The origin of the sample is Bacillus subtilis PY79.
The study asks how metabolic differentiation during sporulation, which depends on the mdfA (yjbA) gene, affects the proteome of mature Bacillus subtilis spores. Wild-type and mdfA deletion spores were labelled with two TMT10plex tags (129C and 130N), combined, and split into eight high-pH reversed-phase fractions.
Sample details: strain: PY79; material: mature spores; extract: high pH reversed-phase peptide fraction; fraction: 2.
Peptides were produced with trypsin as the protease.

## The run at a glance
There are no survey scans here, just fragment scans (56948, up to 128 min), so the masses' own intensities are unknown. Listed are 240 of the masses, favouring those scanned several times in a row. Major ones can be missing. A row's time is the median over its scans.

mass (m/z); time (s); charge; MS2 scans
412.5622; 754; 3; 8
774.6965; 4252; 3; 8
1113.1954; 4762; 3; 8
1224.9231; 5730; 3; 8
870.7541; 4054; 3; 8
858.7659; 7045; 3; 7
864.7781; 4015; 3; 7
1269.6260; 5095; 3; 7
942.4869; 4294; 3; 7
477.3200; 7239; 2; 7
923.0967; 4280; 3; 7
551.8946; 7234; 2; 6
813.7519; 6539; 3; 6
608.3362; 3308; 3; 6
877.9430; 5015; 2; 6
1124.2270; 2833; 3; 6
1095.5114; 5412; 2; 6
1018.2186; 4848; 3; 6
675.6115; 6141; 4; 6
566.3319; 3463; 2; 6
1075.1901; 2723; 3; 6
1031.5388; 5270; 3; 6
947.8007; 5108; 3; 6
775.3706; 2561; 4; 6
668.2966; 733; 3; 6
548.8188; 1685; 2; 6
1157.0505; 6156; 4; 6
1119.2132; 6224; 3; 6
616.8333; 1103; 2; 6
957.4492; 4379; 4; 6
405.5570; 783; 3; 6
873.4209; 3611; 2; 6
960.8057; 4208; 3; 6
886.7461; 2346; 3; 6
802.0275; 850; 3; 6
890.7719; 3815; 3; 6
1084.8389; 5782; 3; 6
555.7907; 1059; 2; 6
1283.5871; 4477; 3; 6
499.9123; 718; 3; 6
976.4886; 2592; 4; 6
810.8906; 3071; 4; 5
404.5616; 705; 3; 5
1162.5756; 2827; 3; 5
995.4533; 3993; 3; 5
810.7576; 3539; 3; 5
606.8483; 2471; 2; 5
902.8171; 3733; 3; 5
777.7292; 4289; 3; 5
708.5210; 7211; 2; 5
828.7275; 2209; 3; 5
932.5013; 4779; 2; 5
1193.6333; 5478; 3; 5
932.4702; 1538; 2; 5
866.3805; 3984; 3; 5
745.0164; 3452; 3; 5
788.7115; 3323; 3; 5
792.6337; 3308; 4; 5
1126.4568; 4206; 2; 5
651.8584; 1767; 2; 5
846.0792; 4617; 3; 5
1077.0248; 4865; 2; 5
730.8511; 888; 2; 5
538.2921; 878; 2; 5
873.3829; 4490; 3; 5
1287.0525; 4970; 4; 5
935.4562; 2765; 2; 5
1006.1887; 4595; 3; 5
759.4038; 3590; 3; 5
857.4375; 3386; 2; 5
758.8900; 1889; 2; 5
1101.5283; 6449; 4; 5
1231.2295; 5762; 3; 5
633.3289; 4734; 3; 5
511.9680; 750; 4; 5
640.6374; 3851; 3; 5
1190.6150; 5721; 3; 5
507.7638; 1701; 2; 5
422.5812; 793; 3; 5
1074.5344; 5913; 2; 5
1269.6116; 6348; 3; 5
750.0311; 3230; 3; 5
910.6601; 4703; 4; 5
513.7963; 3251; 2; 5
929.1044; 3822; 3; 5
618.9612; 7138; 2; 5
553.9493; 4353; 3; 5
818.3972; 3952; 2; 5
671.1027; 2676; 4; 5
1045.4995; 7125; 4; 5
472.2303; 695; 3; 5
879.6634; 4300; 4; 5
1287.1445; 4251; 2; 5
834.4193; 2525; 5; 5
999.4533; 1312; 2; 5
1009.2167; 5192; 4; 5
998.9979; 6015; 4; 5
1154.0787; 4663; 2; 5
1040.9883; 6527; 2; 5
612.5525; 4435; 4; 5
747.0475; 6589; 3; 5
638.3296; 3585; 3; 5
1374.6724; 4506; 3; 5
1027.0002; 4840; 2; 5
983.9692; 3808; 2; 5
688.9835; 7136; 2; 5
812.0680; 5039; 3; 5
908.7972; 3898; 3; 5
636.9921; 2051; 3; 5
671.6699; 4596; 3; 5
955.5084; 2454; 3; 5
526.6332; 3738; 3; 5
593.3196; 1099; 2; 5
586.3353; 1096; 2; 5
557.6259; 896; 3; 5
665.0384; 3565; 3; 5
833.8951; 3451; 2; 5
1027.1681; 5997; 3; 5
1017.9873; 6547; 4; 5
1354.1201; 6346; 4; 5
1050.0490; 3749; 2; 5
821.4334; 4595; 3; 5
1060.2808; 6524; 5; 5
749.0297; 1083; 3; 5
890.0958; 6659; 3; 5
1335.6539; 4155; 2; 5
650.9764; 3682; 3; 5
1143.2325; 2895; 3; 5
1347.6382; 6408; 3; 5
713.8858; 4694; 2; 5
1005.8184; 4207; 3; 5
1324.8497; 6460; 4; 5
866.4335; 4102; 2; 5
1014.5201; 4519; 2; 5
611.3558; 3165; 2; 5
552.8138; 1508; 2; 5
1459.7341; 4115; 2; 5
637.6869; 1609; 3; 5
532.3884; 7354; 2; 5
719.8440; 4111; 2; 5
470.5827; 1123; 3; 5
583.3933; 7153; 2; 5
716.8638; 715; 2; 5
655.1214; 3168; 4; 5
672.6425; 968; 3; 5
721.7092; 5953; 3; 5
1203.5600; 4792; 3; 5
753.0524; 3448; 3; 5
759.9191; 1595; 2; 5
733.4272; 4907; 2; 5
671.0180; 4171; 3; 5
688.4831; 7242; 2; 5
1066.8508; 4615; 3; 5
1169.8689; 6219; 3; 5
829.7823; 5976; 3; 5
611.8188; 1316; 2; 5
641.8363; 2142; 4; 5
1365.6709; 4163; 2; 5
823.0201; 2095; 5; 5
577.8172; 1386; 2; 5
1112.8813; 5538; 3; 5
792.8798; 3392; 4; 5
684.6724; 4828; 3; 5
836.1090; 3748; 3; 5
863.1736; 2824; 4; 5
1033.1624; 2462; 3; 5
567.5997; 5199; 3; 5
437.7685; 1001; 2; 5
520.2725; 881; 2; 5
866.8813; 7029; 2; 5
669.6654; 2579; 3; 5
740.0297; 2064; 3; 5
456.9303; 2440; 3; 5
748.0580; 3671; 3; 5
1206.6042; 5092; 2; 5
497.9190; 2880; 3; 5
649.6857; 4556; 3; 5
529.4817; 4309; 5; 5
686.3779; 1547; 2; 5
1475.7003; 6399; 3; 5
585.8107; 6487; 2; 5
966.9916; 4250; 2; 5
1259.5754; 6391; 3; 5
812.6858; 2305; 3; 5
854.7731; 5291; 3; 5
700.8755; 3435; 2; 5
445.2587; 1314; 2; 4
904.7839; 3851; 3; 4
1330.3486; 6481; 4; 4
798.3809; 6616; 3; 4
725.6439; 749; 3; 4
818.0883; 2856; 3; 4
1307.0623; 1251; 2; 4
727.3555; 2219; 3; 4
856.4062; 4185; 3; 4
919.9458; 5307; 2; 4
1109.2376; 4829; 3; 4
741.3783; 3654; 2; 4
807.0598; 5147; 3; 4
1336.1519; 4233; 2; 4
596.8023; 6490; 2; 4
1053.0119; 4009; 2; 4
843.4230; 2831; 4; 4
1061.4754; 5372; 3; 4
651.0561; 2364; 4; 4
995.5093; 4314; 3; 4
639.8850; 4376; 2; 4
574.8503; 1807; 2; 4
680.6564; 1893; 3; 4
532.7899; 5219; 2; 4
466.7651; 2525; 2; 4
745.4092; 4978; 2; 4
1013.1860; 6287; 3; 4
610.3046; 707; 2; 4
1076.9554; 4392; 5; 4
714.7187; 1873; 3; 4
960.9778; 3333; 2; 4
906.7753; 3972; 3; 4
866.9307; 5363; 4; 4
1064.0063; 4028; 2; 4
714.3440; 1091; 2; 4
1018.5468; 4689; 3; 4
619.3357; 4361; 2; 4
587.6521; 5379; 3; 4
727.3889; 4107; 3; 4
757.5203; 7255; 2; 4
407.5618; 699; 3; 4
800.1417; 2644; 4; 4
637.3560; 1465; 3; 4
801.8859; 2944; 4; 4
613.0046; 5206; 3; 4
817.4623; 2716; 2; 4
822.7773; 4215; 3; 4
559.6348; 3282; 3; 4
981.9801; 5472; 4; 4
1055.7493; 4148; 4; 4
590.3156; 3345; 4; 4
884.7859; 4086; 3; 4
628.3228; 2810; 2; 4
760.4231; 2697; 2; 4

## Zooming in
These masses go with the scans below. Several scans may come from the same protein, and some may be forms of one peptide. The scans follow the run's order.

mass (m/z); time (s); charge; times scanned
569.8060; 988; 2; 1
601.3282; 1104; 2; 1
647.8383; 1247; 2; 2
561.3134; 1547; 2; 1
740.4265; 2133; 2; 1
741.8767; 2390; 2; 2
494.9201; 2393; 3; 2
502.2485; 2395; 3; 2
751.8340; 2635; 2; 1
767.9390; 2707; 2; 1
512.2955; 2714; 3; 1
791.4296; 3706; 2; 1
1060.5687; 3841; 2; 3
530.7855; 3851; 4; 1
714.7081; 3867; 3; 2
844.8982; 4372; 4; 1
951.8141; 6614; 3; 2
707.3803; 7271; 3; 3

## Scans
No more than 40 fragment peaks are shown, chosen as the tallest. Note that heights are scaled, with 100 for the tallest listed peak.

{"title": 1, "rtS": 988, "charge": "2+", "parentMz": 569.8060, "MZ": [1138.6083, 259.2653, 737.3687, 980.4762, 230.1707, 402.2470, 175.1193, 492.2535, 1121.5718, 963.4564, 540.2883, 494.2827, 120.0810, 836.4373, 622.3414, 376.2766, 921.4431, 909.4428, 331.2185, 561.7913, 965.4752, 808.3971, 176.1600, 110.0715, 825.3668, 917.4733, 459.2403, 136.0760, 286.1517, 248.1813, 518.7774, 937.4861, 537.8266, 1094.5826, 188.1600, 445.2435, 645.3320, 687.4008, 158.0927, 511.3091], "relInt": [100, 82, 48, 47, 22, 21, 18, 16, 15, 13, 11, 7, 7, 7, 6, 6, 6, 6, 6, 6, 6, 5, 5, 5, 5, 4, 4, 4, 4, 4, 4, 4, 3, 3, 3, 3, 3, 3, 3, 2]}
Suggested sequence: (tmt)-TYQDVQR
Confidence: high, 99%
Close rivals: none in contention
From: Uncharacterized protein YwbO (ywbO, P39598)
Peaks accounted for: 175.12 y1; 402.25 y3; 645.33 y5; 808.40 y6; 331.22 b1; 494.28 b2; 622.34 b3; 737.37 b4; 836.44 b5; 158.09 y1-NH3; 286.15 y2-NH3; 1138.61 precursor; 136.08 immonium Y; 230.17 tag ion

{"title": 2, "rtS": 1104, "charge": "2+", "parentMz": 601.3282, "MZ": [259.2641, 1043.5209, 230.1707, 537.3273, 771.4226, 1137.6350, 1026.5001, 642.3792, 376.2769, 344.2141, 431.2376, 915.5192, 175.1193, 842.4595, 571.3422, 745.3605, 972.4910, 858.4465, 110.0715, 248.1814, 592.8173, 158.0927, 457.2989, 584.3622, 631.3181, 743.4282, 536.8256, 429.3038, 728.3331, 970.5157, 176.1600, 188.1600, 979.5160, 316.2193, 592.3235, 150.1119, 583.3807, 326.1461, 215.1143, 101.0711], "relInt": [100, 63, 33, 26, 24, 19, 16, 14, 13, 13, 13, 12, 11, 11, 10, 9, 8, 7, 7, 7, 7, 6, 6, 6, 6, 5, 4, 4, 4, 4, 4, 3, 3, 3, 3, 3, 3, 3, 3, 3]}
Suggested sequence: (tmt)-NLNAEAQGR
Confidence: high, 99%
Close rivals: none in contention
From: Uncharacterized protein YjqC (yjqC, O34423)
Peaks accounted for: 175.12 y1; 431.24 y4; 631.32 y6; 745.36 y7; 858.45 y8; 344.21 b1; 457.30 b2; 571.34 b3; 642.38 b4; 771.42 b5; 842.46 b6; 970.52 b7; 158.09 y1-NH3; 215.11 y2-NH3; 728.33 y7-NH3; 316.22 a1; 429.30 a2; 743.43 a5; 592.32 precursor-H2O++; 592.82 precursor-NH3++; 101.07 immonium Q; 230.17 tag ion

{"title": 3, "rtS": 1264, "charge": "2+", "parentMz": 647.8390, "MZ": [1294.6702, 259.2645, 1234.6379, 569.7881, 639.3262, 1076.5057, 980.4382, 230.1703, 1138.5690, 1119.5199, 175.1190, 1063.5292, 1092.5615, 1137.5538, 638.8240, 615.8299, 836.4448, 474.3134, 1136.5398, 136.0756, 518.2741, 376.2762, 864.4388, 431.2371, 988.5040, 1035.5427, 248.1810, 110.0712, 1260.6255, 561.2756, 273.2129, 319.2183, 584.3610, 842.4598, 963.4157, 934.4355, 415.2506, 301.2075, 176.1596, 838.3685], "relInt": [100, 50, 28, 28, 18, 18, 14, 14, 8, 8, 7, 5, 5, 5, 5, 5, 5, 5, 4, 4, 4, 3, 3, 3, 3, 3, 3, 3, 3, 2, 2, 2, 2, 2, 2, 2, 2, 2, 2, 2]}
Suggested sequence: (tmt)-ANLNAEAQGR, carrying a sodium ion in place of a proton (+21.982 Da) at an undetermined site
Confidence: low, 40%
Close rivals: none in contention
From: Uncharacterized protein YjqC (yjqC, O34423), if the peptide is right
Peaks accounted for: 175.12 y1; 431.24 y4; 301.21 b1; 415.25 b2; 864.44 b6; 1063.53 b8; 273.21 a1; 836.44 a6; 1035.54 a8; 639.33 precursor-NH3++; 1294.67 precursor; 230.17 tag ion

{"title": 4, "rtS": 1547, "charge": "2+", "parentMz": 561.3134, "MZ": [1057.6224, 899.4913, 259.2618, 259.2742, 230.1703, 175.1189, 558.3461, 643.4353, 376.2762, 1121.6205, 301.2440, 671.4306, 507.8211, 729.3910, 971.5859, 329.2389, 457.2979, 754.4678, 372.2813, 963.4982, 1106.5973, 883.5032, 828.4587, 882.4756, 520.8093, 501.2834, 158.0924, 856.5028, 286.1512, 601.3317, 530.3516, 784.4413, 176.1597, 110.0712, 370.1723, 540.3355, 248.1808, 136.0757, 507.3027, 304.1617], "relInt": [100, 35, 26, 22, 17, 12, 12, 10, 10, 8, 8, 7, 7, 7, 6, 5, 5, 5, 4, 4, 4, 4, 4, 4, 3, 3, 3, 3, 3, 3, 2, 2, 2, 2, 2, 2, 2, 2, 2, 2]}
Suggested sequence: (tmt)-VQTIM(ox)ER
Confidence: high, 99%
Close rivals: none in contention
From: Stage V sporulation protein D (spoVD, Q03524)
Peaks accounted for: 175.12 y1; 304.16 y2; 329.24 b1; 457.30 b2; 558.35 b3; 671.43 b4; 158.09 y1-NH3; 286.15 y2-H2O; 601.33 y5-CH4SO; 729.39 y6-CH4SO; 540.34 b3-H2O; 754.47 b5-CH4SO; 301.24 a1; 530.35 a3; 643.44 a4; 1121.62 precursor; 230.17 tag ion

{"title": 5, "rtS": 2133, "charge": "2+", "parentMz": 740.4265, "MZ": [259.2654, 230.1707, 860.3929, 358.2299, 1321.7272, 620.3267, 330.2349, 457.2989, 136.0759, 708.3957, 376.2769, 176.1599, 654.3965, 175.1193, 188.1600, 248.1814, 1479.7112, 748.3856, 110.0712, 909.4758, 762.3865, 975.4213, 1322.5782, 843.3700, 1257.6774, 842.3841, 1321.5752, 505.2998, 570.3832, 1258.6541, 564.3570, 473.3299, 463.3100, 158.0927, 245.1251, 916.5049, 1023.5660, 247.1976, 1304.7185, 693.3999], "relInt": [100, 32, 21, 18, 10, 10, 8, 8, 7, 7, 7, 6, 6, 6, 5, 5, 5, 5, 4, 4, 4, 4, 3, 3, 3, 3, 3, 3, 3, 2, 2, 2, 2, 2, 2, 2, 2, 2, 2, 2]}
Suggested sequence: (tmt)-QVISEETSK(tmt) isolated at M+1
Confidence: high, 99%
Close rivals: none in contention
From: Stage V sporulation protein D (spoVD, Q03524)
Peaks accounted for: 376.28 y1; 463.31 y2; 564.36 y3; 693.40 y4; 909.48 y6; 358.23 b1; 457.30 b2; 570.38 b3; 330.23 a1; 230.17 tag ion

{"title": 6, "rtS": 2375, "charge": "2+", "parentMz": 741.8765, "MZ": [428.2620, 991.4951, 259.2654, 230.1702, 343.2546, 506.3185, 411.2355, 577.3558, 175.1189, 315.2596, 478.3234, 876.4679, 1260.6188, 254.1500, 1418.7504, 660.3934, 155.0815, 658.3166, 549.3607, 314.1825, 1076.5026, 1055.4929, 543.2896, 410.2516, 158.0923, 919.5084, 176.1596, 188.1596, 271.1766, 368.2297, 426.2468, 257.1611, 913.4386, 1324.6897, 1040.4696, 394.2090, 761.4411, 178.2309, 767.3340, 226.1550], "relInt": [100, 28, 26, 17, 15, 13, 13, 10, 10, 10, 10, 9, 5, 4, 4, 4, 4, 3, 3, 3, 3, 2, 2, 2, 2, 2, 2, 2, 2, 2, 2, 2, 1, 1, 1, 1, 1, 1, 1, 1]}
Suggested sequence: (tmt)-LYAM(ox)TDDPGVR
Confidence: high, 99%
Close rivals: none in contention
From: Uncharacterized protein YjqC (yjqC, O34423)
Peaks accounted for: 175.12 y1; 428.26 y4; 543.29 y5; 658.32 y6; 343.25 b1; 506.32 b2; 577.36 b3; 1055.49 b7; 158.09 y1-NH3; 257.16 y2-NH3; 314.18 y3-NH3; 410.25 y4-H2O; 411.24 y4-NH3; 913.44 y9-CH4SO; 1076.50 y10-CH4SO; 660.39 b4-CH4SO; 761.44 b5-CH4SO; 876.47 b6-CH4SO; 991.50 b7-CH4SO; 315.26 a1; 478.32 a2; 549.36 a3; 155.08 PG internal; 254.15 PGV internal; 230.17 tag ion

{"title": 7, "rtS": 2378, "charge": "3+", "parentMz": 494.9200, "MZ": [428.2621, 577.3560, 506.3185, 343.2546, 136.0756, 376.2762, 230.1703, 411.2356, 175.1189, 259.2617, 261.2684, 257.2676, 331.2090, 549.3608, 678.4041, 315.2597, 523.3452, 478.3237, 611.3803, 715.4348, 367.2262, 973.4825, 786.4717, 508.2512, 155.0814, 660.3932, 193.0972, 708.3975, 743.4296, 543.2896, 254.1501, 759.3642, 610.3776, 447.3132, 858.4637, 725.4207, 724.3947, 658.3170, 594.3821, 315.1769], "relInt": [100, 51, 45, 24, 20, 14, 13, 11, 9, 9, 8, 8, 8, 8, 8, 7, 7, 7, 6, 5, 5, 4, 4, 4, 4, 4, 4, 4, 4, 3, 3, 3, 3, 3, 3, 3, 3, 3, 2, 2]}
Same neutral mass as scan 6, in a different charge state and at about the same time. The peaks in common include that scan's b1, b2, b3, y1, y4, y5 and y6.
Suggested sequence: (tmt)-LYAM(ox)TDDPGVR
Confidence: high, 99%
Close rivals: none in contention
From: Uncharacterized protein YjqC (yjqC, O34423)
Peaks accounted for: 175.12 y1; 331.21 y3; 428.26 y4; 543.29 y5; 658.32 y6; 759.36 y7; 343.25 b1; 506.32 b2; 577.36 b3; 724.39 b4; 411.24 y4-NH3; 660.39 b4-CH4SO; 315.26 a1; 478.32 a2; 549.36 a3; 155.08 PG internal; 254.15 PGV internal; 136.08 immonium Y; 230.17 tag ion

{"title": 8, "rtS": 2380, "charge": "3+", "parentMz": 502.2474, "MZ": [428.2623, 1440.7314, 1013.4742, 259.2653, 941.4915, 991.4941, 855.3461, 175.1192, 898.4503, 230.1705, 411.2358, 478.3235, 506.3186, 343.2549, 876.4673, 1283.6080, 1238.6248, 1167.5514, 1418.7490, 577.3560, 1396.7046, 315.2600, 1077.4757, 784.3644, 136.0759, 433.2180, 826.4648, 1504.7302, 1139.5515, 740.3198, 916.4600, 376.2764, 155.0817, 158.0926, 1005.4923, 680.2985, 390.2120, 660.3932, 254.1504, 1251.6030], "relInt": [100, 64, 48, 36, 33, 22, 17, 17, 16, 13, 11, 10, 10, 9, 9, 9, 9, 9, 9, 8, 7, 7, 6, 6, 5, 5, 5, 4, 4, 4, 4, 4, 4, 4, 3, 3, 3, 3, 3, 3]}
Compared with scan 6, this peptide measures about 21.98 Da heavier. Shared peaks include that scan's b1, b2, b3, y1 and y4. Moved by the same mass: that scan's b7 to 1077.48, y6 to 680.30.
Suggested sequence: (tmt)-LYAM(ox)TDDPGVR and a sodium ion in place of a proton (+21.982 Da), position not fixed by the fragments
Confidence: fairly high, 90%
Close rivals: none in contention
From: Uncharacterized protein YjqC (yjqC, O34423)
Peaks accounted for: 175.12 y1; 428.26 y4; 680.30 y6; 343.25 b1; 506.32 b2; 577.36 b3; 1077.48 b7; 158.09 y1-NH3; 411.24 y4-NH3; 660.39 b4-CH4SO; 898.45 b6-CH4SO; 1013.47 b7-CH4SO; 1167.55 b9-CH4SO; 315.26 a1; 478.32 a2; 1504.73 precursor; 254.15 PGV internal; 136.08 immonium Y; 230.17 tag ion

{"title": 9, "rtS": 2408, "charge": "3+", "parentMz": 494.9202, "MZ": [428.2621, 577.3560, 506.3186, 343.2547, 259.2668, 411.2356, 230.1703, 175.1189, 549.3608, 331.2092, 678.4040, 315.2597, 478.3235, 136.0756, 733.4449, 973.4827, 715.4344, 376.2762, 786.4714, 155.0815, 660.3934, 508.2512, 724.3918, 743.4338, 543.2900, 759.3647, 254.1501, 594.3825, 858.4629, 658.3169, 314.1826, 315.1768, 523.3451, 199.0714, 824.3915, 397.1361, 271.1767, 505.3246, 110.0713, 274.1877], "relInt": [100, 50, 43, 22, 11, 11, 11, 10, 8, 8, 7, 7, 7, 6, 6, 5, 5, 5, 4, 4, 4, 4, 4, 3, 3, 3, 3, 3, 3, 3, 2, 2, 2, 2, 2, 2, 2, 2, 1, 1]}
Same neutral mass as scan 6, at another charge. The peaks in common include that scan's b1, b2, b3, y1, y4, y5 and y6.
Suggested sequence: (tmt)-LYAM(ox)TDDPGVR
Confidence: high, 99%
Close rivals: none in contention
From: Uncharacterized protein YjqC (yjqC, O34423)
Peaks accounted for: 175.12 y1; 274.19 y2; 331.21 y3; 428.26 y4; 543.29 y5; 658.32 y6; 759.36 y7; 343.25 b1; 506.32 b2; 577.36 b3; 724.39 b4; 314.18 y3-NH3; 411.24 y4-NH3; 660.39 b4-CH4SO; 315.26 a1; 478.32 a2; 549.36 a3; 155.08 PG internal; 254.15 PGV internal; 136.08 immonium Y; 230.17 tag ion

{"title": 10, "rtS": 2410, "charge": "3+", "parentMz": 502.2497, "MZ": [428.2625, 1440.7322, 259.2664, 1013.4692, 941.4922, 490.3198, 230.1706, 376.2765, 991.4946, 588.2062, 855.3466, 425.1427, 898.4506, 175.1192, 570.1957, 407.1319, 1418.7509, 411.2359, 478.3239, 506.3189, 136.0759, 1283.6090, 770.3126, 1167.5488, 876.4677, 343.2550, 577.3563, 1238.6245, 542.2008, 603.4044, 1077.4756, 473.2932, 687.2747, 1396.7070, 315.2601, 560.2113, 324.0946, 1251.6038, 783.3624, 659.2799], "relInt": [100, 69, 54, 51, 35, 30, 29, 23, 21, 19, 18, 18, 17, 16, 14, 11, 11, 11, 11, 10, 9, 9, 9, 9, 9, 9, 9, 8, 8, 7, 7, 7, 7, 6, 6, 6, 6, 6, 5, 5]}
The same precursor as scan 8. Recurring here: scan 8's b1, b2, b3, b7, y1 and y4.
Suggested sequence: (tmt)-LYAM(ox)TDDPGVR, carrying a sodium ion in place of a proton (+21.982 Da) at an undetermined site
Confidence: fairly high, 90%
Close rivals: none in contention
From: Uncharacterized protein YjqC (yjqC, O34423)
Peaks accounted for: 175.12 y1; 428.26 y4; 343.26 b1; 506.32 b2; 577.36 b3; 1077.48 b7; 411.24 y4-NH3; 898.45 b6-CH4SO; 1167.55 b9-CH4SO; 315.26 a1; 478.32 a2; 136.08 immonium Y; 230.17 tag ion

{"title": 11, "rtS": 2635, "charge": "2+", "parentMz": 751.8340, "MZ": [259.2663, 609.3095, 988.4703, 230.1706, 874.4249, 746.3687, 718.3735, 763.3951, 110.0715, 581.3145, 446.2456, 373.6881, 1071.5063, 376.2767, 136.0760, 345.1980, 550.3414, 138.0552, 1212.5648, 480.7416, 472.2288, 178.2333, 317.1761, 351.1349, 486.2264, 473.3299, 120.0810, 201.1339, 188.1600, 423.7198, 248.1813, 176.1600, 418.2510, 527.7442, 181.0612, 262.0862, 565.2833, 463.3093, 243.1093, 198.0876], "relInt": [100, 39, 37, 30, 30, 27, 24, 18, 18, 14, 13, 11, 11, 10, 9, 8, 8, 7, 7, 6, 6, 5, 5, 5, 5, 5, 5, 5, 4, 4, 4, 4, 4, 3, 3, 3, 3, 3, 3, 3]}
Suggested sequence: (tmt)-DTYHQNM(ox)WY
Confidence: high, 98%
Close rivals: none in contention
From: Uncharacterized protein YjqC (yjqC, O34423)
Peaks accounted for: 345.20 b1; 446.25 b2; 609.31 b3; 746.37 b4; 373.69 b4++; 874.42 b5; 988.47 b6; 486.23 b6-NH3++; 1071.51 b7-CH4SO; 418.25 a2; 581.31 a3; 718.37 a4; 243.11 QN internal; 262.09 NM(ox) internal; 110.07 immonium H; 136.08 immonium Y; 230.17 tag ion

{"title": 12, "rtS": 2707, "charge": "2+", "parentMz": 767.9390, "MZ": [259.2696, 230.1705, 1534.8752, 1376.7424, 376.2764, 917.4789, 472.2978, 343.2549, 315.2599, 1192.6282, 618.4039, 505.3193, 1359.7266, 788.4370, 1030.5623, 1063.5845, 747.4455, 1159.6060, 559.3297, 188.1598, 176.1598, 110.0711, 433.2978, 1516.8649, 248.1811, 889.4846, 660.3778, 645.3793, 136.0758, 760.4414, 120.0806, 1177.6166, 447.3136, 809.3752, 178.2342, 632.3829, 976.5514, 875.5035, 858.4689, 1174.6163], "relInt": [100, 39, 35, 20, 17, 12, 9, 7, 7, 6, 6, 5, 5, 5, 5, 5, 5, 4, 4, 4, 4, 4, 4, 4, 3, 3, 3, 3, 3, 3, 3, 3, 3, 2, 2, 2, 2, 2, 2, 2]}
Suggested sequence: (tmt)-IESTQELEK(tmt)
Confidence: high, 99%
Close rivals: none in contention
From: Thioredoxin-like protein YtpP (ytpP, O34357)
Peaks accounted for: 376.28 y1; 505.32 y2; 618.40 y3; 747.45 y4; 875.50 y5; 976.55 y6; 1063.58 y7; 1192.63 y8; 343.25 b1; 472.30 b2; 559.33 b3; 660.38 b4; 788.44 b5; 917.48 b6; 1030.56 b7; 1159.61 b8; 1174.62 y8-H2O; 315.26 a1; 632.38 a4; 760.44 a5; 889.48 a6; 1534.88 precursor; 230.17 tag ion

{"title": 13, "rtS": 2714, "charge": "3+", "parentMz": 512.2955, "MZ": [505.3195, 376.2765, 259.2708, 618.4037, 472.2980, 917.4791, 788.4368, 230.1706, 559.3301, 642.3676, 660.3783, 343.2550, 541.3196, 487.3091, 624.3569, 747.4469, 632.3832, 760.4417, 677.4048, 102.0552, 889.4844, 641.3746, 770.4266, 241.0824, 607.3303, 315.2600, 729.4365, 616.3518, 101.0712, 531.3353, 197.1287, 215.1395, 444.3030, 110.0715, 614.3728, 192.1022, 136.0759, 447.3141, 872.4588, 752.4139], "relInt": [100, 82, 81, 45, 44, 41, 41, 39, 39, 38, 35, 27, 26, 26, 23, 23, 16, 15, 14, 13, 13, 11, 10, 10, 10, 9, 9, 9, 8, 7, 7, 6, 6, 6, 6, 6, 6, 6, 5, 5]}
Same neutral mass as scan 12, at another charge and at about the same time. Recurring here: that scan's b3, b4, b5, b6, y1, y2, y3 and y4.
Suggested sequence: (tmt)-IESTQELEK(tmt)
Confidence: high, 99%
Close rivals: none in contention
From: Thioredoxin-like protein YtpP (ytpP, O34357)
Peaks accounted for: 376.28 y1; 505.32 y2; 618.40 y3; 747.45 y4; 343.26 b1; 472.30 b2; 559.33 b3; 660.38 b4; 788.44 b5; 917.48 b6; 487.31 y2-H2O; 729.44 y4-H2O; 541.32 b3-H2O; 642.37 b4-H2O; 770.43 b5-H2O; 315.26 a1; 444.30 a2; 531.34 a3; 632.38 a4; 760.44 a5; 889.48 a6; 101.07 immonium Q; 102.06 immonium E; 230.17 tag ion

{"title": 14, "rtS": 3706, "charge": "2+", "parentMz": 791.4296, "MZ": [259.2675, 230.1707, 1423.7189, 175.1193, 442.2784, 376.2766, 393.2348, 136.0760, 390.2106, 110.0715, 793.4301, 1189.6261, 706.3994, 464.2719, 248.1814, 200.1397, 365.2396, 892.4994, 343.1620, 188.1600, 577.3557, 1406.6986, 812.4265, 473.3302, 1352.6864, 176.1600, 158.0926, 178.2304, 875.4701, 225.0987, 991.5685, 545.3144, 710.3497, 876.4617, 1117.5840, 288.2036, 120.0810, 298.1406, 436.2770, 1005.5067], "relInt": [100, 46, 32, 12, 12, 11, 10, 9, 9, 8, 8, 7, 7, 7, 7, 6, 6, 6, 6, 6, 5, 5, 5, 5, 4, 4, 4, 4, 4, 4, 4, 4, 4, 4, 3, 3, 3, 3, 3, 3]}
Suggested sequence: (tmt)-YALESVVAEGTGR isolated at M+1
Confidence: high, 99%
Close rivals: none in contention
From: Stage V sporulation protein D (spoVD, Q03524)
Peaks accounted for: 175.12 y1; 390.21 y4; 1117.58 y11; 393.23 b1; 464.27 b2; 577.36 b3; 706.40 b4; 793.43 b5; 892.50 b6; 991.57 b7; 158.09 y1-NH3; 365.24 a1; 436.28 a2; 136.08 immonium Y; 230.17 tag ion

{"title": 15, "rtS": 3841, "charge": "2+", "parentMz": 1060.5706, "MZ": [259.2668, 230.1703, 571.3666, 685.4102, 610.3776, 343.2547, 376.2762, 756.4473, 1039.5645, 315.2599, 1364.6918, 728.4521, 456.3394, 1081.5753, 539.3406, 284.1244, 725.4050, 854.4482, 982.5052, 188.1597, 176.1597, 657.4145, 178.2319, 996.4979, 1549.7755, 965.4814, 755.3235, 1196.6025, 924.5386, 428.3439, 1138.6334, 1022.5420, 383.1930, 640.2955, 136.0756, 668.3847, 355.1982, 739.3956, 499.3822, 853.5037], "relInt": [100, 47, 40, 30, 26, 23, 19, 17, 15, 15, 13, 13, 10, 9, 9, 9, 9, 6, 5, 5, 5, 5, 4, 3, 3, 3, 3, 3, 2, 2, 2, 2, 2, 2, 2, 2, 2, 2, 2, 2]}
Suggested sequence: (tmt)-LLDNAPADVQEDAYK(tmt)
Confidence: high, 99%
Close rivals: none in contention
From: Uncharacterized protein YjqC (yjqC, O34423)
Peaks accounted for: 376.28 y1; 539.34 y2; 610.38 y3; 725.41 y4; 854.45 y5; 982.51 y6; 1081.58 y7; 1196.60 y8; 1364.69 y10; 1549.78 y12; 343.25 b1; 456.34 b2; 571.37 b3; 685.41 b4; 756.45 b5; 853.50 b6; 924.54 b7; 1039.56 b8; 1138.63 b9; 965.48 y6-NH3; 668.38 b4-NH3; 1022.54 b8-NH3; 315.26 a1; 428.34 a2; 657.41 a4; 728.45 a5; 284.12 PAD internal; 383.19 PADV internal; 640.30 PADVQE internal; 136.08 immonium Y; 230.17 tag ion

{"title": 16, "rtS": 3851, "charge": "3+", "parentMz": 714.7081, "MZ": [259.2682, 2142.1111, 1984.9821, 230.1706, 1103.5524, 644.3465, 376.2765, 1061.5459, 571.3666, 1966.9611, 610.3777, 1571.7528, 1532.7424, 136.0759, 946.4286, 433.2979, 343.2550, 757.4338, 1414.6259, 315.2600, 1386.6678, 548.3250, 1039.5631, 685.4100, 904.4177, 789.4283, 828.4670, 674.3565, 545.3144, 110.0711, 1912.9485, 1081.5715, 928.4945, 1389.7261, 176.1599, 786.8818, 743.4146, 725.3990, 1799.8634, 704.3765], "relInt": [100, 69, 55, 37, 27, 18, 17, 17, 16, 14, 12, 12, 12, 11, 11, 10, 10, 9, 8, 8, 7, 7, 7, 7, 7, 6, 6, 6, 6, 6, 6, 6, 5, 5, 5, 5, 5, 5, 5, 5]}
Against scan 15, this peptide measures about 21.98 Da heavier. Shared peaks include scan 15's b1, b3, b4, y1, y3, y4 and y7. Shifted by that mass: that scan's b8 to 1061.55, y10 to 1386.67, y12 to 1571.75.
Suggested sequence: (tmt)-LLDNAPADVQEDAYK(tmt) with a sodium ion in place of a proton (+21.982 Da); the site is not settled
Confidence: fairly high, 90%
Close rivals: none in contention
From: Uncharacterized protein YjqC (yjqC, O34423)
Peaks accounted for: 376.28 y1; 610.38 y3; 725.40 y4; 1081.57 y7; 1386.67 y10; 1571.75 y12; 1799.86 y14; 343.26 b1; 571.37 b3; 685.41 b4; 1061.55 b8; 1532.74 b12; 315.26 a1; 2142.11 precursor; 136.08 immonium Y; 230.17 tag ion

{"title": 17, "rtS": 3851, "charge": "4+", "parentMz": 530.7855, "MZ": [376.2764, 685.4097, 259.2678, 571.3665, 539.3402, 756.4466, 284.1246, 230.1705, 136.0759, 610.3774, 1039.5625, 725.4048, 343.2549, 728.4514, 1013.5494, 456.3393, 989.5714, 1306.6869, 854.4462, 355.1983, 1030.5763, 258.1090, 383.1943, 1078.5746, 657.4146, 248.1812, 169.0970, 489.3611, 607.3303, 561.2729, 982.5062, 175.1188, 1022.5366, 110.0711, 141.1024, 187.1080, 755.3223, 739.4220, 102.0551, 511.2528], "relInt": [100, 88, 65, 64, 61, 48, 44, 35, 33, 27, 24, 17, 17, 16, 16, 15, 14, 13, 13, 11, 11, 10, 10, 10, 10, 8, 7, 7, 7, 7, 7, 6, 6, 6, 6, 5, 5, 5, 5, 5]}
The same neutral mass as scan 15, at another charge and at about the same time. The peaks in common include scan 15's b5, b8, y1, y2, y3, y4, y5 and y6.
Suggested sequence: (tmt)-LLDNAPADVQEDAYK(tmt)
Confidence: high, 99%
Close rivals: none in contention
From: Uncharacterized protein YjqC (yjqC, O34423)
Peaks accounted for: 376.28 y1; 539.34 y2; 610.38 y3; 725.40 y4; 854.45 y5; 982.51 y6; 343.25 b1; 456.34 b2; 571.37 b3; 685.41 b4; 756.45 b5; 1039.56 b8; 739.42 b5-NH3; 1022.54 b8-NH3; 657.41 a4; 728.45 a5; 141.10 AP-CO internal; 169.10 AP internal; 258.11 QE internal; 284.12 PAD internal; 383.19 PADV internal; 511.25 PADVQ internal; 102.06 immonium E; 136.08 immonium Y; 230.17 tag ion

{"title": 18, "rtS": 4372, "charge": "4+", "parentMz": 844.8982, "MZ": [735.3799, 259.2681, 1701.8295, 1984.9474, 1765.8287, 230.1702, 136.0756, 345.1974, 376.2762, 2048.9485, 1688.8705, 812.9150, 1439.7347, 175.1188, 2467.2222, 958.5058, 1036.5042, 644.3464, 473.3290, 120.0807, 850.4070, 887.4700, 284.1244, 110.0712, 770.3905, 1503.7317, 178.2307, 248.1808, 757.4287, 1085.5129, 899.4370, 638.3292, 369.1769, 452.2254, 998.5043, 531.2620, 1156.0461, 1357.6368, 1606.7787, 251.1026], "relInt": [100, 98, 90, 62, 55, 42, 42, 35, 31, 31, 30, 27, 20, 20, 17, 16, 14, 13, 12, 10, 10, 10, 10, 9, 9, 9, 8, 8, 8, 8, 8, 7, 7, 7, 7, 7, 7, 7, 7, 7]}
Suggested sequence: (tmt)-N(deam)GEILGM(ox)SSRPDFDPADYQSVDPSVYNR isolated at M+1
Confidence: fairly high, 90%
Close rivals: none in contention
From: Stage V sporulation protein D (spoVD, Q03524)
Peaks accounted for: 175.12 y1; 452.23 y3; 638.33 y5; 735.38 y6; 850.41 y7; 1036.50 y9; 345.20 b1; 531.26 b3; 644.35 b4; 757.43 b5; 1503.73 b12; 1765.83 b14; 2048.95 b17; 1439.73 b12-CH4SO; 1701.83 b14-CH4SO; 1984.95 b17-CH4SO; 284.12 DPA internal; 120.08 immonium F; 136.08 immonium Y; 230.17 tag ion

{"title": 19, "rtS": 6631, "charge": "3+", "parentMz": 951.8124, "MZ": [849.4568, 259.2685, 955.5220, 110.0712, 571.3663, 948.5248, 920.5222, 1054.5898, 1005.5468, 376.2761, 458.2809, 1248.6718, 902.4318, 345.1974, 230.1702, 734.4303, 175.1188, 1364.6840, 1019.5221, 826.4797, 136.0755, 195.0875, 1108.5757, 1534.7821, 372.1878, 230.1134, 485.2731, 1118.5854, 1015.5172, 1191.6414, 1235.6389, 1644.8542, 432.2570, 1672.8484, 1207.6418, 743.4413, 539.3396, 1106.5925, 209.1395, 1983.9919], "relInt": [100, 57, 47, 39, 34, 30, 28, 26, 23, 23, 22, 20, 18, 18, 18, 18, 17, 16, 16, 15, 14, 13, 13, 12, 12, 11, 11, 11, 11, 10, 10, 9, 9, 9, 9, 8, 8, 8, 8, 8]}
Suggested sequence: (tmt)-DLLYDVGTEEIGHVEM(ox)LATM(ox)ISR
Confidence: high, 99%
Close rivals: none in contention
From: Uncharacterized protein YjqC (yjqC, O34423)
Peaks accounted for: 175.12 y1; 345.20 b1; 458.28 b2; 571.37 b3; 734.43 b4; 849.46 b5; 948.52 b6; 1005.55 b7; 1106.59 b8; 1235.64 b9; 1364.68 b10; 1534.78 b12; 743.44 y7-CH4SO; 1019.52 y9-CH4SO; 1118.59 y10-CH4SO; 1207.64 a9; 195.09 GH internal; 110.07 immonium H; 136.08 immonium Y; 230.17 tag ion

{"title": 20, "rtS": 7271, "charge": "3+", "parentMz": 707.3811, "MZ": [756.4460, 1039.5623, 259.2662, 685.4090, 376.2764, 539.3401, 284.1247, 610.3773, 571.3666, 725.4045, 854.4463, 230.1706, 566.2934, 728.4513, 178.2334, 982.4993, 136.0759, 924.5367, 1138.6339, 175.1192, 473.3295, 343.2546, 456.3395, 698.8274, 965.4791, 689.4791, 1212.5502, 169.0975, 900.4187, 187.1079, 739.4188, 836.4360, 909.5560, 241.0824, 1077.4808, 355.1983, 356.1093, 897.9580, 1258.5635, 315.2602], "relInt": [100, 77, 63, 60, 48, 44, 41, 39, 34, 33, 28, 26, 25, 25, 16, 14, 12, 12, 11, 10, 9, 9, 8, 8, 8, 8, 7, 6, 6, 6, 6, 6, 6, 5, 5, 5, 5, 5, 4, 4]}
Same neutral mass as scan 15, in a different charge state, but 57 min later. The peaks in common include that scan's b8, b9, y1, y2, y3, y4, y5 and y6.
Suggested sequence: (tmt)-LLDNAPADVQEDAYK(tmt)
Confidence: high, 99%
Close rivals: none in contention
From: Uncharacterized protein YjqC (yjqC, O34423)
Peaks accounted for: 376.28 y1; 539.34 y2; 610.38 y3; 725.40 y4; 854.45 y5; 982.50 y6; 343.25 b1; 456.34 b2; 571.37 b3; 685.41 b4; 756.45 b5; 924.54 b7; 1039.56 b8; 1138.63 b9; 836.44 y5-H2O; 965.48 y6-NH3; 739.42 b5-NH3; 315.26 a1; 728.45 a5; 169.10 AP internal; 284.12 PAD internal; 136.08 immonium Y; 230.17 tag ion

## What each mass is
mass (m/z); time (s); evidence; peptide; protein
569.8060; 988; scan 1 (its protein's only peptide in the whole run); (tmt)-TYQDVQR; ywbO (rests on one peptide)
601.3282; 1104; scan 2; (tmt)-NLNAEAQGR; yjqC
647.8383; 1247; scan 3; (tmt)-ANLNAEAQGR with a sodium ion in place of a proton (+21.982 Da) (unlocalised) (only a guess); yjqC, if the peptide is right
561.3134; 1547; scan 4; (tmt)-VQTIM(ox)ER; spoVD
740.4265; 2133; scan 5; (tmt)-QVISEETSK(tmt) isolated at M+1; spoVD
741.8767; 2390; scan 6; (tmt)-LYAM(ox)TDDPGVR; yjqC
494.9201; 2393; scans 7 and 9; (tmt)-LYAM(ox)TDDPGVR; yjqC
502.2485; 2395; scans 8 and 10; (tmt)-LYAM(ox)TDDPGVR, carrying a sodium ion in place of a proton (+21.982 Da) at an undetermined site; yjqC
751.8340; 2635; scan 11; (tmt)-DTYHQNM(ox)WY; yjqC
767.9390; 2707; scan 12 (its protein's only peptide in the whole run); (tmt)-IESTQELEK(tmt); ytpP (rests on one peptide)
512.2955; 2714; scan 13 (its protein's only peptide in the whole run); (tmt)-IESTQELEK(tmt); ytpP (rests on one peptide)
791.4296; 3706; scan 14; (tmt)-YALESVVAEGTGR isolated at M+1; spoVD
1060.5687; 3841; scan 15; (tmt)-LLDNAPADVQEDAYK(tmt); yjqC
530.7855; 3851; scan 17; (tmt)-LLDNAPADVQEDAYK(tmt); yjqC
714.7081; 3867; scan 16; (tmt)-LLDNAPADVQEDAYK(tmt), carrying a sodium ion in place of a proton (+21.982 Da) at an undetermined site; yjqC
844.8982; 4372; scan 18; (tmt)-N(deam)GEILGM(ox)SSRPDFDPADYQSVDPSVYNR isolated at M+1; spoVD
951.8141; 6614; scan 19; (tmt)-DLLYDVGTEEIGHVEM(ox)LATM(ox)ISR; yjqC
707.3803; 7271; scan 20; (tmt)-LLDNAPADVQEDAYK(tmt); yjqC

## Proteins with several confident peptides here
- Scans 2, 6, 7, 8, 9, 10, 11, 15, 16, 17, 19 and 20: 5 peptides of Uncharacterized protein YjqC (yjqC, O34423). These scans cover residues 57-94, 146-154, 160-170 and 180-188 of its 278 residues. Scan 3 may belong here too.
- Scans 4, 5, 14 and 18: 4 peptides of Stage V sporulation protein D (spoVD, Q03524). These scans cover residues 226-232, 255-282, 460-468 and 472-484 of its 646 residues.